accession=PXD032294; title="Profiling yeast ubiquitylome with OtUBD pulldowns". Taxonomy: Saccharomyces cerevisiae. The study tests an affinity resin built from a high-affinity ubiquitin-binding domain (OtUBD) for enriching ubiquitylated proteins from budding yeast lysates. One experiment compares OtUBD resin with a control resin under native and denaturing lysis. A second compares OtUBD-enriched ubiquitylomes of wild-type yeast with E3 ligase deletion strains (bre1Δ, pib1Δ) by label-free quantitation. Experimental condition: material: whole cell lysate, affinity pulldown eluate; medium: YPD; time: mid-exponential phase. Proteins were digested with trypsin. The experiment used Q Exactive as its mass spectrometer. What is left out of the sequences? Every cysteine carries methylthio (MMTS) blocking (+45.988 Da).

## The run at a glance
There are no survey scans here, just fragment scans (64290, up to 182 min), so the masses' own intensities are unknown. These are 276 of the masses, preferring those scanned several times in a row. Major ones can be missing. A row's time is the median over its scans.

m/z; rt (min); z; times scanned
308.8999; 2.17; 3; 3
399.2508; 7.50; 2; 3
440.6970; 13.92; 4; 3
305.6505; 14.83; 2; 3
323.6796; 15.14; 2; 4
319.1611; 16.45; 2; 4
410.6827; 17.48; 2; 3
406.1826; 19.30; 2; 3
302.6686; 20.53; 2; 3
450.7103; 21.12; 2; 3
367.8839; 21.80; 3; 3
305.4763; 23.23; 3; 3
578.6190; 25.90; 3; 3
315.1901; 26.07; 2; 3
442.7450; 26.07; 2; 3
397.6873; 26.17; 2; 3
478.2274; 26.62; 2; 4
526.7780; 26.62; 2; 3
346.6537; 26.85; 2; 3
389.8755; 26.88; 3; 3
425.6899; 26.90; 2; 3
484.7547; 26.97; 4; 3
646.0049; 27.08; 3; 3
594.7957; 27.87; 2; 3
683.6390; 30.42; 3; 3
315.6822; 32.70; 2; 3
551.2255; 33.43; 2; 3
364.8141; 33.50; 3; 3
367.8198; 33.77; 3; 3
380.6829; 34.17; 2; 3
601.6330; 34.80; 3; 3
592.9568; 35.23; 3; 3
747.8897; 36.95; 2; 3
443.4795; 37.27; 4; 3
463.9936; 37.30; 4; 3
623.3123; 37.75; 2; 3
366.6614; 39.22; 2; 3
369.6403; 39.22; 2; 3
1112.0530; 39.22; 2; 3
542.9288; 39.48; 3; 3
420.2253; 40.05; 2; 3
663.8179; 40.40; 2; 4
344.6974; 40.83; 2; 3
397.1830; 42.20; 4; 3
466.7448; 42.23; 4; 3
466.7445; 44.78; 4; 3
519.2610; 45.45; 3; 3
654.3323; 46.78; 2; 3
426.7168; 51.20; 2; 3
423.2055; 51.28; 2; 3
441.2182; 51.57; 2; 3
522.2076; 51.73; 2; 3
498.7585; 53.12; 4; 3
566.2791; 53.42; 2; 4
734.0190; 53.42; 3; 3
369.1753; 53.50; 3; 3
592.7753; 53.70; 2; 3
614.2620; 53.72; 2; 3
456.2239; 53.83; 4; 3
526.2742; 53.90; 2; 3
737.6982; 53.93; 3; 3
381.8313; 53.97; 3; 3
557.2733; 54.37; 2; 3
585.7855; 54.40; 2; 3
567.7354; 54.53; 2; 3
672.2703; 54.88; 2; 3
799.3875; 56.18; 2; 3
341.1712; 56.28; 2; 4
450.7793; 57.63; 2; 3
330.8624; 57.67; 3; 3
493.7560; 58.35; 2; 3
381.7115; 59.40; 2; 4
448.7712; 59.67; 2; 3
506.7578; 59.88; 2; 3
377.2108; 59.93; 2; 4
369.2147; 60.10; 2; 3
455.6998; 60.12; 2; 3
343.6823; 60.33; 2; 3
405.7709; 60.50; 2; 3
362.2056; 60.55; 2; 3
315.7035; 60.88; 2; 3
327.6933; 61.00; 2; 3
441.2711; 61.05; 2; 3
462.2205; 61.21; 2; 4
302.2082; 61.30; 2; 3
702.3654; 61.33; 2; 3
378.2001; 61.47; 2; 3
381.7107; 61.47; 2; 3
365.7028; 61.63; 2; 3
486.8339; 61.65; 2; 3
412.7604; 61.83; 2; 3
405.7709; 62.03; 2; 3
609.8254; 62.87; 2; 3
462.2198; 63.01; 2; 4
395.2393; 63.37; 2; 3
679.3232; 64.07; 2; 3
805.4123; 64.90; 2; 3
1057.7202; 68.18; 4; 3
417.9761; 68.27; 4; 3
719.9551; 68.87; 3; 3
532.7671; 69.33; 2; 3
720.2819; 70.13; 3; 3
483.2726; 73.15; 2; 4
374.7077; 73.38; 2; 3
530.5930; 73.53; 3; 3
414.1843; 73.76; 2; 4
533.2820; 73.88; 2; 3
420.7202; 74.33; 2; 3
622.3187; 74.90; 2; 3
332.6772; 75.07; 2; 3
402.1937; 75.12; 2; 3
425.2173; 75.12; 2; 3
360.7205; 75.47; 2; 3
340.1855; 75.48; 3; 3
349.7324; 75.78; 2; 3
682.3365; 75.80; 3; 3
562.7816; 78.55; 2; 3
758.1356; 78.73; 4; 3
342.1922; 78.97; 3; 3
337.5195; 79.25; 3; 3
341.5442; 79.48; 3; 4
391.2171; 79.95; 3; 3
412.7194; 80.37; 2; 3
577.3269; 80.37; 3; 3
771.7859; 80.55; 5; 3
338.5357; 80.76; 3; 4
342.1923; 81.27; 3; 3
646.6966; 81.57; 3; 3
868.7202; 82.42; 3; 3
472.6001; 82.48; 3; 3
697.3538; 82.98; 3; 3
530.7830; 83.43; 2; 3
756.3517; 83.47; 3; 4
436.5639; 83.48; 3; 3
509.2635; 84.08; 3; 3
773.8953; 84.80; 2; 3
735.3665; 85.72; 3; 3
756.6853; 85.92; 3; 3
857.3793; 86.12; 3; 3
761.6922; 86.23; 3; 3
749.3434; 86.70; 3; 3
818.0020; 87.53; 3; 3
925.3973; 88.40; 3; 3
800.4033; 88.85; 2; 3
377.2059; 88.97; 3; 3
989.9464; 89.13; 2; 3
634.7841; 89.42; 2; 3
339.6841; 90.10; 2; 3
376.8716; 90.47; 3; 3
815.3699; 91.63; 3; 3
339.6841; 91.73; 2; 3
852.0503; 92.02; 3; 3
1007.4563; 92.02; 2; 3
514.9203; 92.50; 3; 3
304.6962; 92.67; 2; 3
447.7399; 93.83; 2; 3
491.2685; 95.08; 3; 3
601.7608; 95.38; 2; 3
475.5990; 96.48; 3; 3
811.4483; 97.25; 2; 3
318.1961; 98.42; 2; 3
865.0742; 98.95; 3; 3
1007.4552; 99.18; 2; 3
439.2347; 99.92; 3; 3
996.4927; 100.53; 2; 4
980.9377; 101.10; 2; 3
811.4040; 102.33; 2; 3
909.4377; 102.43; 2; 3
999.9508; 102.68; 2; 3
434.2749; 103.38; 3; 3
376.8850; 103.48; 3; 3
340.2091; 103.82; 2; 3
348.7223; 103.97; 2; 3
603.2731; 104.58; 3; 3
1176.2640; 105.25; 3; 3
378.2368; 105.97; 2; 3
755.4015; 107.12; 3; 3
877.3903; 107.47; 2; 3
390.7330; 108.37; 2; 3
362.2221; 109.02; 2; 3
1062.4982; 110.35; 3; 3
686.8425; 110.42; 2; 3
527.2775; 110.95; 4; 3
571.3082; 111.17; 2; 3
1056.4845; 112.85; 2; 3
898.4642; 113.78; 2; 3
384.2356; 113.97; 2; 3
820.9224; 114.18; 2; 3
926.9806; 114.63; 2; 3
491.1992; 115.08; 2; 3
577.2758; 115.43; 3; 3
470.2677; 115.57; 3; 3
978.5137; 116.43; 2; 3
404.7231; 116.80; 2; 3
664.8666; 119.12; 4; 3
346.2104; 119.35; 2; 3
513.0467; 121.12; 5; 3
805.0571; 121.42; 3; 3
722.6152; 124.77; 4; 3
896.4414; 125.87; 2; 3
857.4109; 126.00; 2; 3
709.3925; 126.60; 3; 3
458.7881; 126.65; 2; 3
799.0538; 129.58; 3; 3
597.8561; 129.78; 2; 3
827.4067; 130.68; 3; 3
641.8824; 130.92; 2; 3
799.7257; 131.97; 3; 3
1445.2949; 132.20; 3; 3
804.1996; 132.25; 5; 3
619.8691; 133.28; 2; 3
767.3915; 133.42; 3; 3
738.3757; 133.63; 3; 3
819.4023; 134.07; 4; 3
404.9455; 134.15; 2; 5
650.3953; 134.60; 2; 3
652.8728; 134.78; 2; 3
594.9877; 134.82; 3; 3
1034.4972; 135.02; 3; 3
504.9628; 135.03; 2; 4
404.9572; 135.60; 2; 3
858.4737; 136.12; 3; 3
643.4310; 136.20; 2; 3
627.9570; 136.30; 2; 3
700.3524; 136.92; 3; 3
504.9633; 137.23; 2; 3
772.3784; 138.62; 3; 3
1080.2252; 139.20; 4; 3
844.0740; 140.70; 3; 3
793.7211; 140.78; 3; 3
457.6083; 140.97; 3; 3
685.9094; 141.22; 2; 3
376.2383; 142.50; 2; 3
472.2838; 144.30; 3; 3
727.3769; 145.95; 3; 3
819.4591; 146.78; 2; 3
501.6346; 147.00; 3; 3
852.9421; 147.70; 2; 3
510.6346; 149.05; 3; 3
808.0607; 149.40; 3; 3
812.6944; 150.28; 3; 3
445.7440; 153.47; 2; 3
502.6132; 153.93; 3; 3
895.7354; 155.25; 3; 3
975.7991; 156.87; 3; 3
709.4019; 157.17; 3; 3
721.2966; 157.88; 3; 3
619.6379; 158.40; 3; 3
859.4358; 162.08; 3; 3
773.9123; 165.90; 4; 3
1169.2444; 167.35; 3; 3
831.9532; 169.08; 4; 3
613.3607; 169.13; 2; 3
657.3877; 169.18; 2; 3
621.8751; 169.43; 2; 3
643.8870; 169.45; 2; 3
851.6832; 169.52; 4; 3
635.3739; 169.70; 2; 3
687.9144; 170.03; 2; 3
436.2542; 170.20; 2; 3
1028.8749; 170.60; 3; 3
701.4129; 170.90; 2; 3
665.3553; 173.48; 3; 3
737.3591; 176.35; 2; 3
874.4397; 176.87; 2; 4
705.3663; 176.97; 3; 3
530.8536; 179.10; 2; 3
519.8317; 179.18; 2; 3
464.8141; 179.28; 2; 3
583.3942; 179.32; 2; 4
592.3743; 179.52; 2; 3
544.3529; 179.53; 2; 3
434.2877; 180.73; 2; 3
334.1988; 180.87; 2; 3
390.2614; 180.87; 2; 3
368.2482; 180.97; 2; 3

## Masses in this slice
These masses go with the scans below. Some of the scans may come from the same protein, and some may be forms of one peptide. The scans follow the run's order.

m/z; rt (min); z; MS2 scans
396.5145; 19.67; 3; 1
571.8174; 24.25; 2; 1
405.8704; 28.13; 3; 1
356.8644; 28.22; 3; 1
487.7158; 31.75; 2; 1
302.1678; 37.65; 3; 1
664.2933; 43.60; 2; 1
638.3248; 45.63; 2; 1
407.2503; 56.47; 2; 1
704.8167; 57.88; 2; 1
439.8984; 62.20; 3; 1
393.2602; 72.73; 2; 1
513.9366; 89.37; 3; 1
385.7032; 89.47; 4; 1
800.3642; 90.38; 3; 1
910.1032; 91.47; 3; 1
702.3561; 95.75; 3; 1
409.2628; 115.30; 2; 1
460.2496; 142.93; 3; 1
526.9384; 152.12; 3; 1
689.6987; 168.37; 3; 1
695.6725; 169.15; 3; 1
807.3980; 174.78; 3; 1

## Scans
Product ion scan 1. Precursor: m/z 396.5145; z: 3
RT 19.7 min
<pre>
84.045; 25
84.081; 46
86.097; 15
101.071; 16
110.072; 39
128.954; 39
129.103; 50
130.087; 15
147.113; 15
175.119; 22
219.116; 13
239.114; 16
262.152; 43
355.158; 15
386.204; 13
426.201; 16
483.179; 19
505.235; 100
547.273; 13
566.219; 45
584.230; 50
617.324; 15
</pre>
Potential peptides: {"HTEDTVNESR": "99%"}
Protein: Mediator of RNA polymerase II transcription subunit 18 (SRB5, P32585)
Marked peaks: 84.045 imm(E-H2O) | 110.072 imm(H) | 175.119 y1 | 239.114 b2 | 262.152 y2 | 483.179 b4 | 505.235 y4 | 566.219 b5-H2O | 584.230 b5

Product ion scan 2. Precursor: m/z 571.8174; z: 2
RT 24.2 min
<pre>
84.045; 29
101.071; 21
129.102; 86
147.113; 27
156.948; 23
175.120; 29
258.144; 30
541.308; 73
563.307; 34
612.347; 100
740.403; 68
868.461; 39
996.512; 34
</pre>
Potential peptides: {"RSPSIAQQQK": "99%"}
Protein: Homoserine O-acetyltransferase (MET2, P08465)
Marked peaks: 84.045 imm(Q-NH3) | 101.071 imm(Q) | 129.102 y1-H2O | 147.113 y1 | 258.144 y2-NH3 | 541.308 b5 | 563.307 precursor-NH3^2 | 612.347 b6 | 740.403 b7 | 868.461 b8 | 996.512 b9

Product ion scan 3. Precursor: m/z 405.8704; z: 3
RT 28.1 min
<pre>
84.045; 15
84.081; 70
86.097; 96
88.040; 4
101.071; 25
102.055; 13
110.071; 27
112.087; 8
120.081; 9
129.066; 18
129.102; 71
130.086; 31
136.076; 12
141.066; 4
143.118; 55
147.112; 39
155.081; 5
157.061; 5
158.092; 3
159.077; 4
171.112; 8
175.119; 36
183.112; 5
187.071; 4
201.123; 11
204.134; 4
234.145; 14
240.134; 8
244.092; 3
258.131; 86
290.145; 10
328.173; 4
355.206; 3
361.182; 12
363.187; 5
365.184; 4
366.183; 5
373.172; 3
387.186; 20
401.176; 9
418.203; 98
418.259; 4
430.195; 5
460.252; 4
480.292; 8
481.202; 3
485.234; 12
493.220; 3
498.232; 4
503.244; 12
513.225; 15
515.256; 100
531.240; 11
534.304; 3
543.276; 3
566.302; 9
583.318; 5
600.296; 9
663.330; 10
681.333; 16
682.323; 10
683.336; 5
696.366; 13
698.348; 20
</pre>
Potential peptides: {"GIKEDGTPGGER": "99%"}
Protein: Glutamine--tRNA ligase (GLN4, P13188)
Marked peaks: 84.045 imm(E-H2O) | 84.081 imm(K-NH3) | 86.097 imm(L/I) | 88.040 imm(D) | 102.055 imm(E) | 112.087 imm(R-NH3) | 141.066 internal GT-H2O | 143.118 a2 | 155.081 internal PG | 158.092 y1-NH3 | 159.077 internal GT | 171.112 b2 | 175.119 y1 | 187.071 internal GE | 244.092 internal GGE | 258.131 y5^2 | 361.182 y3 | 373.172 internal KED | 401.176 y4-NH3 | 418.203 y4 | 430.195 internal KEDG | 498.232 y5-NH3 | 515.256 y5 | 543.276 b5 | 600.296 b6 | 683.336 b7-H2O

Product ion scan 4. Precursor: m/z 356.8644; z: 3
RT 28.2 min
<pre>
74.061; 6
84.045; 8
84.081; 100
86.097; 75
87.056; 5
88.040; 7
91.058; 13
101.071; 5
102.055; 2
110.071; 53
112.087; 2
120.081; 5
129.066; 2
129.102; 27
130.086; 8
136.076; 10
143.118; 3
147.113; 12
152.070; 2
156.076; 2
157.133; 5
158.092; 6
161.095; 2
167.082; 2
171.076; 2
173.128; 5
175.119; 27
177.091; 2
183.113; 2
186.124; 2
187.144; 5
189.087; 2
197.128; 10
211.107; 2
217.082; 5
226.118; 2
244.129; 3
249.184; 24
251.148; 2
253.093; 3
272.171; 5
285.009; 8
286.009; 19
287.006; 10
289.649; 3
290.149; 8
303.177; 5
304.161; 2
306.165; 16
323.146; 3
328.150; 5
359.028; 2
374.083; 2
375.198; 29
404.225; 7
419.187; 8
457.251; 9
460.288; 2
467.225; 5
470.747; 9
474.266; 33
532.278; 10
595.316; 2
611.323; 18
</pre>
Potential peptides: {"KLDTHDLAR": "90%"}
Protein: Homoserine O-acetyltransferase (MET2, P08465)
Marked peaks: 74.061 imm(T) | 84.081 imm(K-NH3) | 86.097 imm(L/I) | 88.040 imm(D) | 110.071 imm(H) | 112.087 imm(R-NH3) | 158.092 y1-NH3 | 175.119 y1 | 289.649 b5-NH3^2 | 306.165 y5^2 | 467.225 internal LDTH | 470.747 y8^2 | 474.266 y4 | 595.316 b5 | 611.323 y5

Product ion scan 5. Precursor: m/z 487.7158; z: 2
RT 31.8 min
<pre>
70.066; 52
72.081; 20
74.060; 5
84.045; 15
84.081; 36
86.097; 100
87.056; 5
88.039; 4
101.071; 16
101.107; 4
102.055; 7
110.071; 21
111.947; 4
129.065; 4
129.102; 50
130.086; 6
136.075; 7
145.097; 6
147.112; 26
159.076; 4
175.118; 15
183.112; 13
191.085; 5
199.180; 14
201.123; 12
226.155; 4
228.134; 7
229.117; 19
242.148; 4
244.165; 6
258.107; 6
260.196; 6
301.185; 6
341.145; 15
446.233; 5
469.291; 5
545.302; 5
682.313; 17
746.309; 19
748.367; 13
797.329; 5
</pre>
Potential peptides: unknown

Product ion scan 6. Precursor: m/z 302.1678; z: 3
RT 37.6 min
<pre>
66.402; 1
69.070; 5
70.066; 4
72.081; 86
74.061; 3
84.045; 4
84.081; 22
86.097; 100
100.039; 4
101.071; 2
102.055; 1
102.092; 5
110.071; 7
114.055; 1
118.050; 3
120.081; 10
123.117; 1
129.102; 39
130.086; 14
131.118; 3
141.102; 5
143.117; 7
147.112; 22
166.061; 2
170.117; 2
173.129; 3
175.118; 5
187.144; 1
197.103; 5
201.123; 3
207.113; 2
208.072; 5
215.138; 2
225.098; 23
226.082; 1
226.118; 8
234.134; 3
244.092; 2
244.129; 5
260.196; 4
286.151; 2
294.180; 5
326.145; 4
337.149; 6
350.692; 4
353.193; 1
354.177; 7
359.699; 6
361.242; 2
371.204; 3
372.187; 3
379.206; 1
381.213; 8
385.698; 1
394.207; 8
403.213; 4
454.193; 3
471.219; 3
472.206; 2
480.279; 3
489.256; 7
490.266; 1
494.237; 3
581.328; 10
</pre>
Potential peptides: {"VSHTVSFK": "99%"}
Protein: Glutamine--tRNA ligase (GLN4, P13188)
Marked peaks: 72.081 imm(V) | 74.061 y1^2 | 84.081 imm(K-NH3) | 110.071 imm(H) | 120.081 imm(F) | 129.102 y1-H2O | 130.086 y1-NH3 | 147.112 y1 | 294.180 y2 | 326.145 internal SHT | 350.692 y6-H2O^2 | 359.699 y6^2 | 381.213 y3 | 394.207 y7-H2O^2 | 403.213 y7^2 | 480.279 y4 | 581.328 y5

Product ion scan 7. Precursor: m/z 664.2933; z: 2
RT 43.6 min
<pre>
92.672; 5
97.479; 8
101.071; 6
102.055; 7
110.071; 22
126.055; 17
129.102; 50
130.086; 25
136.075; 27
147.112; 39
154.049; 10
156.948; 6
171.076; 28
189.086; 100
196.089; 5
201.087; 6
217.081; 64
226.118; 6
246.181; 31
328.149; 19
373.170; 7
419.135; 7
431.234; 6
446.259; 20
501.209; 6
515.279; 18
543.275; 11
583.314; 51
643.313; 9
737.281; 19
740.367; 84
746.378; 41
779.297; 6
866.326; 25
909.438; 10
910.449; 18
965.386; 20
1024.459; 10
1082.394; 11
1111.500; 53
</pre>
Potential peptides: {"SESDYYHAEVK": "99%"}
Protein: Protein CCC1 (CCC1, P47818)
Marked peaks: 102.055 imm(E) | 110.071 imm(H) | 129.102 y1-H2O | 130.086 y1-NH3 | 136.075 imm(Y) | 147.112 y1 | 189.086 a2 | 201.087 internal AE | 217.081 b2 | 246.181 y2 | 419.135 b4 | 446.259 y4 | 501.209 internal YHAE | 583.314 y5 | 746.378 y6 | 909.438 y7 | 1024.459 y8 | 1082.394 b9 | 1111.500 y9

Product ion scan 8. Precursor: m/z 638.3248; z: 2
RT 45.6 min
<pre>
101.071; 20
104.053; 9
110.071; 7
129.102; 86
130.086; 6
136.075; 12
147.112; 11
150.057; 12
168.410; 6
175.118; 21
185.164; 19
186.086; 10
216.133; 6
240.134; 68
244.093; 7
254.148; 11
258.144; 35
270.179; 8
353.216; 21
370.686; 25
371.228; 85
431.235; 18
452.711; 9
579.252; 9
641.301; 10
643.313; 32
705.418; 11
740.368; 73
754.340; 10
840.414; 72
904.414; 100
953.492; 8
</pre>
Potential peptides: no reliable match

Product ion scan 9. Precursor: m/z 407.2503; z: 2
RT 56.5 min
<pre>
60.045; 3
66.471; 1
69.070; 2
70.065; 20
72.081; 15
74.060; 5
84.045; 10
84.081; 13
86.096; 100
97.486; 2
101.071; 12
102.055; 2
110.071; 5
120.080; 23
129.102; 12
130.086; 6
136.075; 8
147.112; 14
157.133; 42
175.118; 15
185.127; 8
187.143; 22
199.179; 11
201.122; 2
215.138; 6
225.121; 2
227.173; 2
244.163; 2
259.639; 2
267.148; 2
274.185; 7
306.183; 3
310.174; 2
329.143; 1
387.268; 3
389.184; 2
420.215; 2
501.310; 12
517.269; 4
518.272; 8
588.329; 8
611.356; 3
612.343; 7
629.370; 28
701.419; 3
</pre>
Potential peptides: {"AIQNLVR": "99%"}
Protein: Putative glucokinase-2 (EMI2, Q04409)
Marked peaks: 72.081 imm(V) | 84.045 imm(Q-NH3) | 86.096 imm(L/I) | 101.071 imm(Q) | 157.133 a2 | 175.118 y1 | 185.127 b2 | 274.185 y2 | 387.268 y3 | 501.310 y4 | 612.343 y5-NH3 | 629.370 y5

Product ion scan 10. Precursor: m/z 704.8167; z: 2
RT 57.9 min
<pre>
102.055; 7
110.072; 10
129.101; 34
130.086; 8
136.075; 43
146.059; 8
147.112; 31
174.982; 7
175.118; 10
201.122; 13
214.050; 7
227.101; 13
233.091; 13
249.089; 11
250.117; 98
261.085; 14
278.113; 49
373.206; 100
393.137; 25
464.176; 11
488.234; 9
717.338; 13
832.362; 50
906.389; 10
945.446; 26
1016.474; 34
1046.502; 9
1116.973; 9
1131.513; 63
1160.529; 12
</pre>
Potential peptides: {"NYDALDQTDPEK": "99%"}
Protein: Histone acetyltransferase type B catalytic subunit (HAT1, Q12341)
Marked peaks: 102.055 imm(E) | 129.101 y1-H2O | 130.086 y1-NH3 | 136.075 imm(Y) | 147.112 y1 | 227.101 internal PE | 250.117 a2 | 261.085 b2-NH3 | 278.113 b2 | 373.206 y3 | 393.137 b3 | 464.176 b4 | 488.234 y4 | 717.338 y6 | 832.362 y7 | 945.446 y8 | 1016.474 y9 | 1131.513 y10

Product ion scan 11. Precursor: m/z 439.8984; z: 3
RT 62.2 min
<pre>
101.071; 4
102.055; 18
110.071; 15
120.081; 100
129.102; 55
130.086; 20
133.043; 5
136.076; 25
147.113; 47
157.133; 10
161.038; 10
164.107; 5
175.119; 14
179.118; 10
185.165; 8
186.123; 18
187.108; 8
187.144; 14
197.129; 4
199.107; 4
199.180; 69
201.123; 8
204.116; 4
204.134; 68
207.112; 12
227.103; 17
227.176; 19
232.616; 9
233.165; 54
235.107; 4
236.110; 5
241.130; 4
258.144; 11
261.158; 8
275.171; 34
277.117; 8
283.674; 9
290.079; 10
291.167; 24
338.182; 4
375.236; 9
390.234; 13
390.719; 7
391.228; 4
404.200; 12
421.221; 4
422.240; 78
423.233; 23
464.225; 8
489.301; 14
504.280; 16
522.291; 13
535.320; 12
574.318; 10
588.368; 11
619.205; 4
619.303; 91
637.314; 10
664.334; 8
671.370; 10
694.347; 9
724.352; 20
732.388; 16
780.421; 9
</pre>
Potential peptides: {"KTHNLSDVFEK": "99%"}
Protein: Histone acetyltransferase type B catalytic subunit (HAT1, Q12341)
Marked peaks: 102.055 imm(E) | 110.071 imm(H) | 120.081 imm(F) | 129.102 y1-H2O | 130.086 y1-NH3 | 147.113 y1 | 232.616 b4-NH3^2 | 241.130 b4^2 | 258.144 y2-H2O | 464.225 b4-NH3 | 504.280 y4-H2O | 522.291 y4 | 619.303 y5-H2O | 637.314 y5 | 664.334 b6-NH3 | 724.352 y6

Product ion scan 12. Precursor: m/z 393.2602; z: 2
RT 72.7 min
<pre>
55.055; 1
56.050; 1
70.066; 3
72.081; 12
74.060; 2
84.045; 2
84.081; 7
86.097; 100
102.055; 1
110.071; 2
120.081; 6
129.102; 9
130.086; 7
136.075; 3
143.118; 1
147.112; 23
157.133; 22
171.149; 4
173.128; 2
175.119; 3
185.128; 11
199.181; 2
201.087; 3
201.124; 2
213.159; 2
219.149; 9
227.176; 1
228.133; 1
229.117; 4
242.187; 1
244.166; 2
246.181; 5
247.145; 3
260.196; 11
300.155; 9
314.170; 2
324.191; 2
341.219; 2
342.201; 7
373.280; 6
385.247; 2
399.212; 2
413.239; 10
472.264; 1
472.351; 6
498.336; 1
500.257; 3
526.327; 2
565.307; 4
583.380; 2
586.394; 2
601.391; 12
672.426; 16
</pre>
Potential peptides: {"LAEVLIK": "50%", "LAEVLLK": "50%"}
These differ only by I and L, which have the same mass.
Protein: Glutamine--tRNA ligase (GLN4, P13188) (or a close relative)
Marked peaks (first sequence): 72.081 imm(V) | 84.045 imm(E-H2O) | 84.081 imm(K-NH3) | 86.097 imm(L/I) | 102.055 imm(E) | 129.102 y1-H2O | 130.086 y1-NH3 | 147.112 y1 | 157.133 a2 | 185.128 b2 | 199.181 internal LI-CO | 201.087 internal AE | 201.124 internal EV-CO | 213.159 internal VL | 227.176 internal LI | 229.117 internal EV | 242.187 y2-H2O | 260.196 y2 | 300.155 internal AEV | 314.170 b3 | 324.191 internal EVL-H2O | 342.201 internal EVL | 373.280 y3 | 385.247 a4 | 413.239 b4 | 472.351 y4 | 526.327 b5 | 583.380 y5-H2O | 601.391 y5 | 672.426 y6

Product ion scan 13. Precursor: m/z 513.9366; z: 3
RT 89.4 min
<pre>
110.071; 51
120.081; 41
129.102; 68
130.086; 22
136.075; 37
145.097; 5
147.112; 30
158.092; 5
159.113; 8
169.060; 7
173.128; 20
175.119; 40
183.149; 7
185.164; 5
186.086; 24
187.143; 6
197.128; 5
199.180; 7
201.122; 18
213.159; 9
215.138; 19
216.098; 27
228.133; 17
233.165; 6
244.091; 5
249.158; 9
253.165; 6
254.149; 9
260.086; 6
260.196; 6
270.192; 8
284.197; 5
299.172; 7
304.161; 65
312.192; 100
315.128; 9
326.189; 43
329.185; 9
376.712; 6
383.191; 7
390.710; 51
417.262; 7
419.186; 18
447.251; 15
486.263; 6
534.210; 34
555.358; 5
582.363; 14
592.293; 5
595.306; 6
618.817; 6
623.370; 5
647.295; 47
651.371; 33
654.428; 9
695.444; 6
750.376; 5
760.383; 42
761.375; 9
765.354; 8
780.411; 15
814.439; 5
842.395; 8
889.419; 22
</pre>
Potential peptides: {"LRFPHELIDDER": "99%"}
Protein: Protein SHQ1 (SHQ1, P40486)
Marked peaks: 110.071 imm(H) | 120.081 imm(F) | 158.092 y1-NH3 | 175.119 y1 | 253.165 b2-NH3 | 270.192 b2 | 304.161 y2 | 326.189 b5^2 | 390.710 b6^2 | 417.262 b3 | 419.186 y3 | 447.251 b7^2 | 534.210 y4 | 618.817 b10^2 | 647.295 y5 | 651.371 b5 | 760.383 y6 | 780.411 b6 | 889.419 y7

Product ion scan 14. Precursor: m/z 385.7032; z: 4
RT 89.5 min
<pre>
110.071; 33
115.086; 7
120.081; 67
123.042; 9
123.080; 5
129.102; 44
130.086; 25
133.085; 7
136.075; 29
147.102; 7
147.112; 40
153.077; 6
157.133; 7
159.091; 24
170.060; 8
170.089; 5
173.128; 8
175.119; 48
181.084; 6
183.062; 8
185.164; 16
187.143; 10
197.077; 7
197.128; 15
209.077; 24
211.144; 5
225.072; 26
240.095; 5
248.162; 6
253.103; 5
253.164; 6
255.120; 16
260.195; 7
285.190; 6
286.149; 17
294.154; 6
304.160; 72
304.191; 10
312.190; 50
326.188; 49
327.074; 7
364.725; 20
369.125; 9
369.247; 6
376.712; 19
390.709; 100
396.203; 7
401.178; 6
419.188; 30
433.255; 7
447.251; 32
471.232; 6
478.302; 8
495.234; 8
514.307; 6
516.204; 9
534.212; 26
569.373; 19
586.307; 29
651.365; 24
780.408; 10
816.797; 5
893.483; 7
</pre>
Same neutral mass as scan 13, in a different charge state and at about the same time. Shared peaks include that scan's b5^2, b6, b6^2, b7^2, y1, y2, y3 and y4.
Potential peptides: {"LRFPHELIDDER": "99%"}
Protein: Protein SHQ1 (SHQ1, P40486)
Marked peaks: 110.071 imm(H) | 120.081 imm(F) | 175.119 y1 | 253.164 b2-NH3 | 286.149 y2-H2O | 304.160 y2 | 326.188 b5^2 | 390.709 b6^2 | 401.178 y3-H2O | 419.188 y3 | 447.251 b7^2 | 514.307 b4 | 516.204 y4-H2O | 534.212 y4 | 651.365 b5 | 780.408 b6 | 893.483 b7

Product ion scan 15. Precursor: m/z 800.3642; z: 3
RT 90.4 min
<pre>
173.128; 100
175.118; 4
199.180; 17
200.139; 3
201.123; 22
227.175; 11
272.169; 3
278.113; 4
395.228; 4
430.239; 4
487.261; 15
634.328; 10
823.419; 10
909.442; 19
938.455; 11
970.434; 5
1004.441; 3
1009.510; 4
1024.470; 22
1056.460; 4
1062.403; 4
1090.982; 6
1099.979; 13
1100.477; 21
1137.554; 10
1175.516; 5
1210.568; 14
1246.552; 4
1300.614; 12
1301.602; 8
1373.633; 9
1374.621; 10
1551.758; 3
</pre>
Potential peptides: {"SISGDASETNHYIDSSTFGPASR": "99%"}
Protein: Putative RNA-binding protein involved in heterochromatin assembly (NRP1, P32770)
Marked peaks: 173.128 a2 | 175.118 y1 | 201.123 b2 | 430.239 y4 | 487.261 y5 | 634.328 y6 | 909.442 y9 | 970.434 y18^2 | 1024.470 y10 | 1056.460 y20^2 | 1090.982 y21-H2O^2 | 1099.979 y21^2 | 1100.477 y21^2 isotope | 1137.554 y11 | 1300.614 y12

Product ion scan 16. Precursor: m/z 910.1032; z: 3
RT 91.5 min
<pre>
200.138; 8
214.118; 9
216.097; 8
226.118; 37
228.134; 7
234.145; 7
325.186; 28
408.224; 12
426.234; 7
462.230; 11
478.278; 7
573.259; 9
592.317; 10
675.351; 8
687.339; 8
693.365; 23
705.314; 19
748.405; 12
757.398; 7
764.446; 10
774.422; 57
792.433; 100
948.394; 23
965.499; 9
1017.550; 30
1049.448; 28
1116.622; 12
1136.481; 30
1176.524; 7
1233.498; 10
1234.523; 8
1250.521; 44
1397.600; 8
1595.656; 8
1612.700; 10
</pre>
Potential peptides: {"NILHNTVPQVTNFNSTNEDQNNSK": "99%"}
Protein: Mediator of RNA polymerase II transcription subunit 18 (SRB5, P32585)
Marked peaks: 200.138 a2 | 216.097 internal NT | 226.118 internal PQ | 228.134 b2 | 234.145 y2 | 325.186 internal VPQ | 426.234 internal TVPQ | 462.230 y4 | 478.278 b4 | 573.259 y5-NH3 | 592.317 b5 | 675.351 b6-H2O | 693.365 b6 | 705.314 y6 | 774.422 b7-H2O | 792.433 b7 | 948.394 y8 | 1017.550 b9 | 1049.448 y9 | 1116.622 b10 | 1136.481 y10 | 1233.498 y11-NH3 | 1250.521 y11 | 1397.600 y12 | 1595.656 y14-NH3 | 1612.700 y14

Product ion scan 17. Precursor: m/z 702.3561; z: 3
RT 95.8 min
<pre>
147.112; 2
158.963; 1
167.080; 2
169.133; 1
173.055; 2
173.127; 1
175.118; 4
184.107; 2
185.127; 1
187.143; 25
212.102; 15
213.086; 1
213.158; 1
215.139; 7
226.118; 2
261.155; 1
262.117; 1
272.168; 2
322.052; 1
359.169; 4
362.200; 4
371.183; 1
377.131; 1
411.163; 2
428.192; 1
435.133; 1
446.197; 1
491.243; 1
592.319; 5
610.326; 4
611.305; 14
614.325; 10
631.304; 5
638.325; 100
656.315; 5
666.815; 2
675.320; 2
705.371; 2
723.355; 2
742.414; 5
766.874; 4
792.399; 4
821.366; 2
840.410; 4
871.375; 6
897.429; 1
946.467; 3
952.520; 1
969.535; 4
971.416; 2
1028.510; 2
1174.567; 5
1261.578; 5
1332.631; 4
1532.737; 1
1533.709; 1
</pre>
Potential peptides: {"TLPNFSIASGSTHSTIETNK": "99%"}
Protein: Protein STU2 (STU2, P46675)
Marked peaks: 147.112 y1 | 187.143 a2 | 215.139 b2 | 261.155 y2 | 359.169 internal PNF | 362.200 y3 | 446.197 internal PNFS | 491.243 y4 | 631.304 y12^2 | 666.815 y13^2 | 705.371 y6 | 723.355 y14^2 | 766.874 y15^2 | 792.399 y7 | 840.410 y16^2 | 897.429 y17^2 | 1174.567 y11 | 1261.578 y12 | 1332.631 y13 | 1532.737 y15

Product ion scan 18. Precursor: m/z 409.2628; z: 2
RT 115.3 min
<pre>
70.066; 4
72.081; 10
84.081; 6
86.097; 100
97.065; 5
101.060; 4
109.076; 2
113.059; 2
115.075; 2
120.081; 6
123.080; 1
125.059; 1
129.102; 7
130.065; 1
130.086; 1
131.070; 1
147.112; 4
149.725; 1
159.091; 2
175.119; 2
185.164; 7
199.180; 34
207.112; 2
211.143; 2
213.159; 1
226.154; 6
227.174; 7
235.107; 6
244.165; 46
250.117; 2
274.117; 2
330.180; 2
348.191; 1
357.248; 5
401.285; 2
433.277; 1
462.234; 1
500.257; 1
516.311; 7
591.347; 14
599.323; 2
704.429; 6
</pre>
Potential peptides: {"LLSFLPK": "99%"}
Protein: Histone acetyltransferase type B catalytic subunit (HAT1, Q12341)
Marked peaks: 70.066 imm(P) | 84.081 imm(K-NH3) | 86.097 imm(L/I) | 120.081 imm(F) | 129.102 y1-H2O | 130.086 y1-NH3 | 147.112 y1 | 199.180 a2 | 207.112 internal SF-CO | 211.143 internal LP | 226.154 y2-H2O | 227.174 b2 | 235.107 internal SF | 244.165 y2 | 330.180 internal LSF-H2O | 348.191 internal LSF | 357.248 y3 | 591.347 y5 | 704.429 y6

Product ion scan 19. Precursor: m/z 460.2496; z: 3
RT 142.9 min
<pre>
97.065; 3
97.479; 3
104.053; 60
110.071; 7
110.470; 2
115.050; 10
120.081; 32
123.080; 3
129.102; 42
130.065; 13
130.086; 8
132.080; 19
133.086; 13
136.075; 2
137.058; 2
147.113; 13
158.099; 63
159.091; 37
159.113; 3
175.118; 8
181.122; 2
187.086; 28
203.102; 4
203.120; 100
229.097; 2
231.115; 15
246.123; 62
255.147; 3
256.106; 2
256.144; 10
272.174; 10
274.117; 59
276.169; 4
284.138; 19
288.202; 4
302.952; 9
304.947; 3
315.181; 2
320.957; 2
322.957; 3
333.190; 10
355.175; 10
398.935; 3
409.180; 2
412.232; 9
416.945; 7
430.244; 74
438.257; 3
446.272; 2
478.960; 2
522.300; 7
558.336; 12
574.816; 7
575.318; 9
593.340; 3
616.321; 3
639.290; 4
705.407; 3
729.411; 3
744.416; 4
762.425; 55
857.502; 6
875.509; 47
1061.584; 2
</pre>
Potential peptides: {"MVSWLGFKPWK": "99%"}
Protein: Glutamine--tRNA ligase (GLN4, P13188)
Marked peaks: 104.053 imm(M) | 120.081 imm(F) | 129.102 y1-H2O | 130.086 y1-NH3 | 147.113 y1 | 159.091 imm(W) | 203.120 a2 | 231.115 b2 | 246.123 internal SW-CO | 256.106 internal SW-H2O | 256.144 internal PW-CO | 274.117 internal SW | 276.169 internal FK | 284.138 internal PW | 315.181 y2-H2O | 333.190 y2 | 412.232 y3-H2O | 430.244 y3 | 438.257 y7^2 | 446.272 internal LGFK | 558.336 y4 | 574.816 y9^2 | 575.318 y9^2 isotope | 705.407 y5 | 762.425 y6 | 875.509 y7 | 1061.584 y8

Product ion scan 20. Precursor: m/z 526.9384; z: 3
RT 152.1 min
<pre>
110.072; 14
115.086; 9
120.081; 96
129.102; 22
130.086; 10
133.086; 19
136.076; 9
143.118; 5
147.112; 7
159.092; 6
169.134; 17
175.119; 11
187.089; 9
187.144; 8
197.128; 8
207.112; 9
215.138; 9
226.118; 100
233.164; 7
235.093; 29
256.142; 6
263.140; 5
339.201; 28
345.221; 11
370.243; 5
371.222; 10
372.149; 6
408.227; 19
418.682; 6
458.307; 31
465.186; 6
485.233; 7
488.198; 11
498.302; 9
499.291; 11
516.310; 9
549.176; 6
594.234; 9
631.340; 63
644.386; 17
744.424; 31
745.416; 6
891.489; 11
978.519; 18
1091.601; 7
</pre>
Potential peptides: {"LCPQISFLDQQLK": "99%"}
Protein: Protein SHQ1 (SHQ1, P40486)
Marked peaks: 120.081 imm(F) | 129.102 y1-H2O | 130.086 y1-NH3 | 147.112 y1 | 226.118 internal PQ | 235.093 a2 | 339.201 internal PQI | 370.243 y3-H2O | 371.222 y3-NH3 | 372.149 internal DQQ | 485.233 internal LDQQ | 488.198 b4 | 498.302 y4-H2O | 499.291 y4-NH3 | 516.310 y4 | 631.340 y5 | 744.424 y6 | 891.489 y7 | 978.519 y8 | 1091.601 y9

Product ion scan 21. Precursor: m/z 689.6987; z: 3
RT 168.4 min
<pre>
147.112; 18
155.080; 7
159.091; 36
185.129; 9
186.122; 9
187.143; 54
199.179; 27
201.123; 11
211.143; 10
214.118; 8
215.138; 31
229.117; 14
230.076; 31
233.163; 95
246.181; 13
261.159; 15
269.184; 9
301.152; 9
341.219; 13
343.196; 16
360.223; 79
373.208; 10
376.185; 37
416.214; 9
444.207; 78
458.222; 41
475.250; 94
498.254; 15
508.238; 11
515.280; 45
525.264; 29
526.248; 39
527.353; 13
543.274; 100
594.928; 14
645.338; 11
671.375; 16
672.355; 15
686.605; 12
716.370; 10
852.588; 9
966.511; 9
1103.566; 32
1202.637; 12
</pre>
Potential peptides: {"FLDLFTQVHELLFESTK": "99%"}
Protein: Cleavage factor two protein 2 (CFT2, Q12102)
Marked peaks: 147.112 y1 | 233.163 a2 | 261.159 b2 | 376.185 b3 | 475.250 y8-NH3^2 | 672.355 b11^2 | 716.370 y12^2 | 966.511 y8 | 1103.566 y9 | 1202.637 y10

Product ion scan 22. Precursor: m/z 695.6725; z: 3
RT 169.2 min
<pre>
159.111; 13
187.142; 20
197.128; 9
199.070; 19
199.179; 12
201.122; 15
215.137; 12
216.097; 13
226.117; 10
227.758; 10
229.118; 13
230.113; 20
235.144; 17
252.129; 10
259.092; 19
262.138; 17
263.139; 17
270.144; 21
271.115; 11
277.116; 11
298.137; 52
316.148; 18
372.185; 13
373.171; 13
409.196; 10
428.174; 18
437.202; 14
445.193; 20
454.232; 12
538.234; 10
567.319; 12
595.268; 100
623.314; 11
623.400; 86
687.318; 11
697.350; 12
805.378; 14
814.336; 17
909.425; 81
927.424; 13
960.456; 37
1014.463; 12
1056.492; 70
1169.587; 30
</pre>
Potential peptides: {"(ac)-SSVEELTQLFSQVGFEDK": "90%"}
Protein: Glutamine--tRNA ligase (GLN4, P13188)
Marked peaks: 187.142 internal LT-CO | 197.128 internal LT-H2O | 199.070 b2-H2O | 201.122 internal VE-CO | 215.137 internal LT | 216.097 internal SQ | 229.118 internal VE | 230.113 internal TQ | 259.092 internal EE | 262.138 y2 | 277.116 internal FE | 298.137 y5^2 | 316.148 b3 | 372.185 internal SQVG | 373.171 y3-H2O | 445.193 b4 | 595.268 y5 | 687.318 b6 | 909.425 y8 | 1056.492 y9 | 1169.587 y10

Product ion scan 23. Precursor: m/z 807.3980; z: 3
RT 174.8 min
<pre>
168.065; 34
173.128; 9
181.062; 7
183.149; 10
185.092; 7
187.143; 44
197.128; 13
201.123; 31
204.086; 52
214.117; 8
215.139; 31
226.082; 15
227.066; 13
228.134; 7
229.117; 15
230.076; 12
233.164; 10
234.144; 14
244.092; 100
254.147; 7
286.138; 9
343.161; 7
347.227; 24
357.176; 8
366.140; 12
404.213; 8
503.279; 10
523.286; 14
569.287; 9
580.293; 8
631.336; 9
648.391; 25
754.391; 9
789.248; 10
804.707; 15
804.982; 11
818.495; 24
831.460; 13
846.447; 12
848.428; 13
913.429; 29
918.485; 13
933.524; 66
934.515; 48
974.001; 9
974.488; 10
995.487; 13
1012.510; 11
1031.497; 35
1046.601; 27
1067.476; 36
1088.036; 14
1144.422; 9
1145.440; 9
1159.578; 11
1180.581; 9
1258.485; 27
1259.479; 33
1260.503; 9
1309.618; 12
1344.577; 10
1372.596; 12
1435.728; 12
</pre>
Potential peptides: {"VNAEALEDAVVEICSSLQVDAAK": "98%"}
Protein: Putative glucokinase-2 (EMI2, Q04409)
Marked peaks: 201.123 y2-NH3 | 214.117 b2 | 404.213 y4 | 503.279 y5 | 631.336 y6 | 754.391 y14^2 | 831.460 y8 | 913.429 b9 | 918.485 y9 | 995.487 b10-NH3 | 1012.510 b10 | 1067.476 y10 | 1180.581 y11 | 1309.618 y12

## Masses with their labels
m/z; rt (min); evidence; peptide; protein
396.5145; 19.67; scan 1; HTEDTVNESR; SRB5
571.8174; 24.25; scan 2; RSPSIAQQQK; MET2
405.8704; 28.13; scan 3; GIKEDGTPGGER; GLN4
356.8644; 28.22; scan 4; KLDTHDLAR; MET2
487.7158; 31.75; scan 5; not assigned; -
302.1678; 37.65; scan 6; VSHTVSFK; GLN4
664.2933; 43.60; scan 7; SESDYYHAEVK; CCC1
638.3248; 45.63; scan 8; not assigned; -
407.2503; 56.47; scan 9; AIQNLVR; EMI2
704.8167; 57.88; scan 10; NYDALDQTDPEK; HAT1
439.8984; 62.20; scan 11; KTHNLSDVFEK; HAT1
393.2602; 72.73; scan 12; LAEVLIK (I or L uncertain); GLN4 (or a close relative)
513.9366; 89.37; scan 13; LRFPHELIDDER; SHQ1
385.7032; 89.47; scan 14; LRFPHELIDDER; SHQ1
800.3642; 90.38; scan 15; SISGDASETNHYIDSSTFGPASR; NRP1
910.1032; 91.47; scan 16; NILHNTVPQVTNFNSTNEDQNNSK; SRB5
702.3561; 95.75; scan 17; TLPNFSIASGSTHSTIETNK; STU2
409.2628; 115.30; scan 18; LLSFLPK; HAT1
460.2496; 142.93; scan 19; MVSWLGFKPWK; GLN4
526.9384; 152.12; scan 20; LCPQISFLDQQLK; SHQ1
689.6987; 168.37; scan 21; FLDLFTQVHELLFESTK; CFT2
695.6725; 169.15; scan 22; (ac)-SSVEELTQLFSQVGFEDK; GLN4
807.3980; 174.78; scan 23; VNAEALEDAVVEICSSLQVDAAK; EMI2

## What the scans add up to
- Scans 1 and 16: 2 peptides of Mediator of RNA polymerase II transcription subunit 18 (SRB5, P32585). These scans cover residues 107-140 of its 307 residues.
- Scans 2 and 4: 2 peptides of Homoserine O-acetyltransferase (MET2, P08465). These scans cover residues 252-261 and 368-376 of its 486 residues.
- Scans 3, 6, 12, 19 and 22: 5 peptides of Glutamine--tRNA ligase (GLN4, P13188). These scans cover residues 2-19, 309-319, 333-339, 358-369 and 644-651 of its 809 residues. 1 of the peptides could also come from a close relative.
- Scans 9 and 23: 2 peptides of Putative glucokinase-2 (EMI2, Q04409). These scans cover residues 9-31 and 406-412 of its 500 residues.
- Scans 10, 11 and 18: 3 peptides of Histone acetyltransferase type B catalytic subunit (HAT1, Q12341). These scans cover residues 87-93, 113-123 and 335-346 of its 374 residues.
- Scans 13, 14 and 20: 2 peptides of Protein SHQ1 (SHQ1, P40486). These scans cover residues 51-62 and 331-343 of its 507 residues.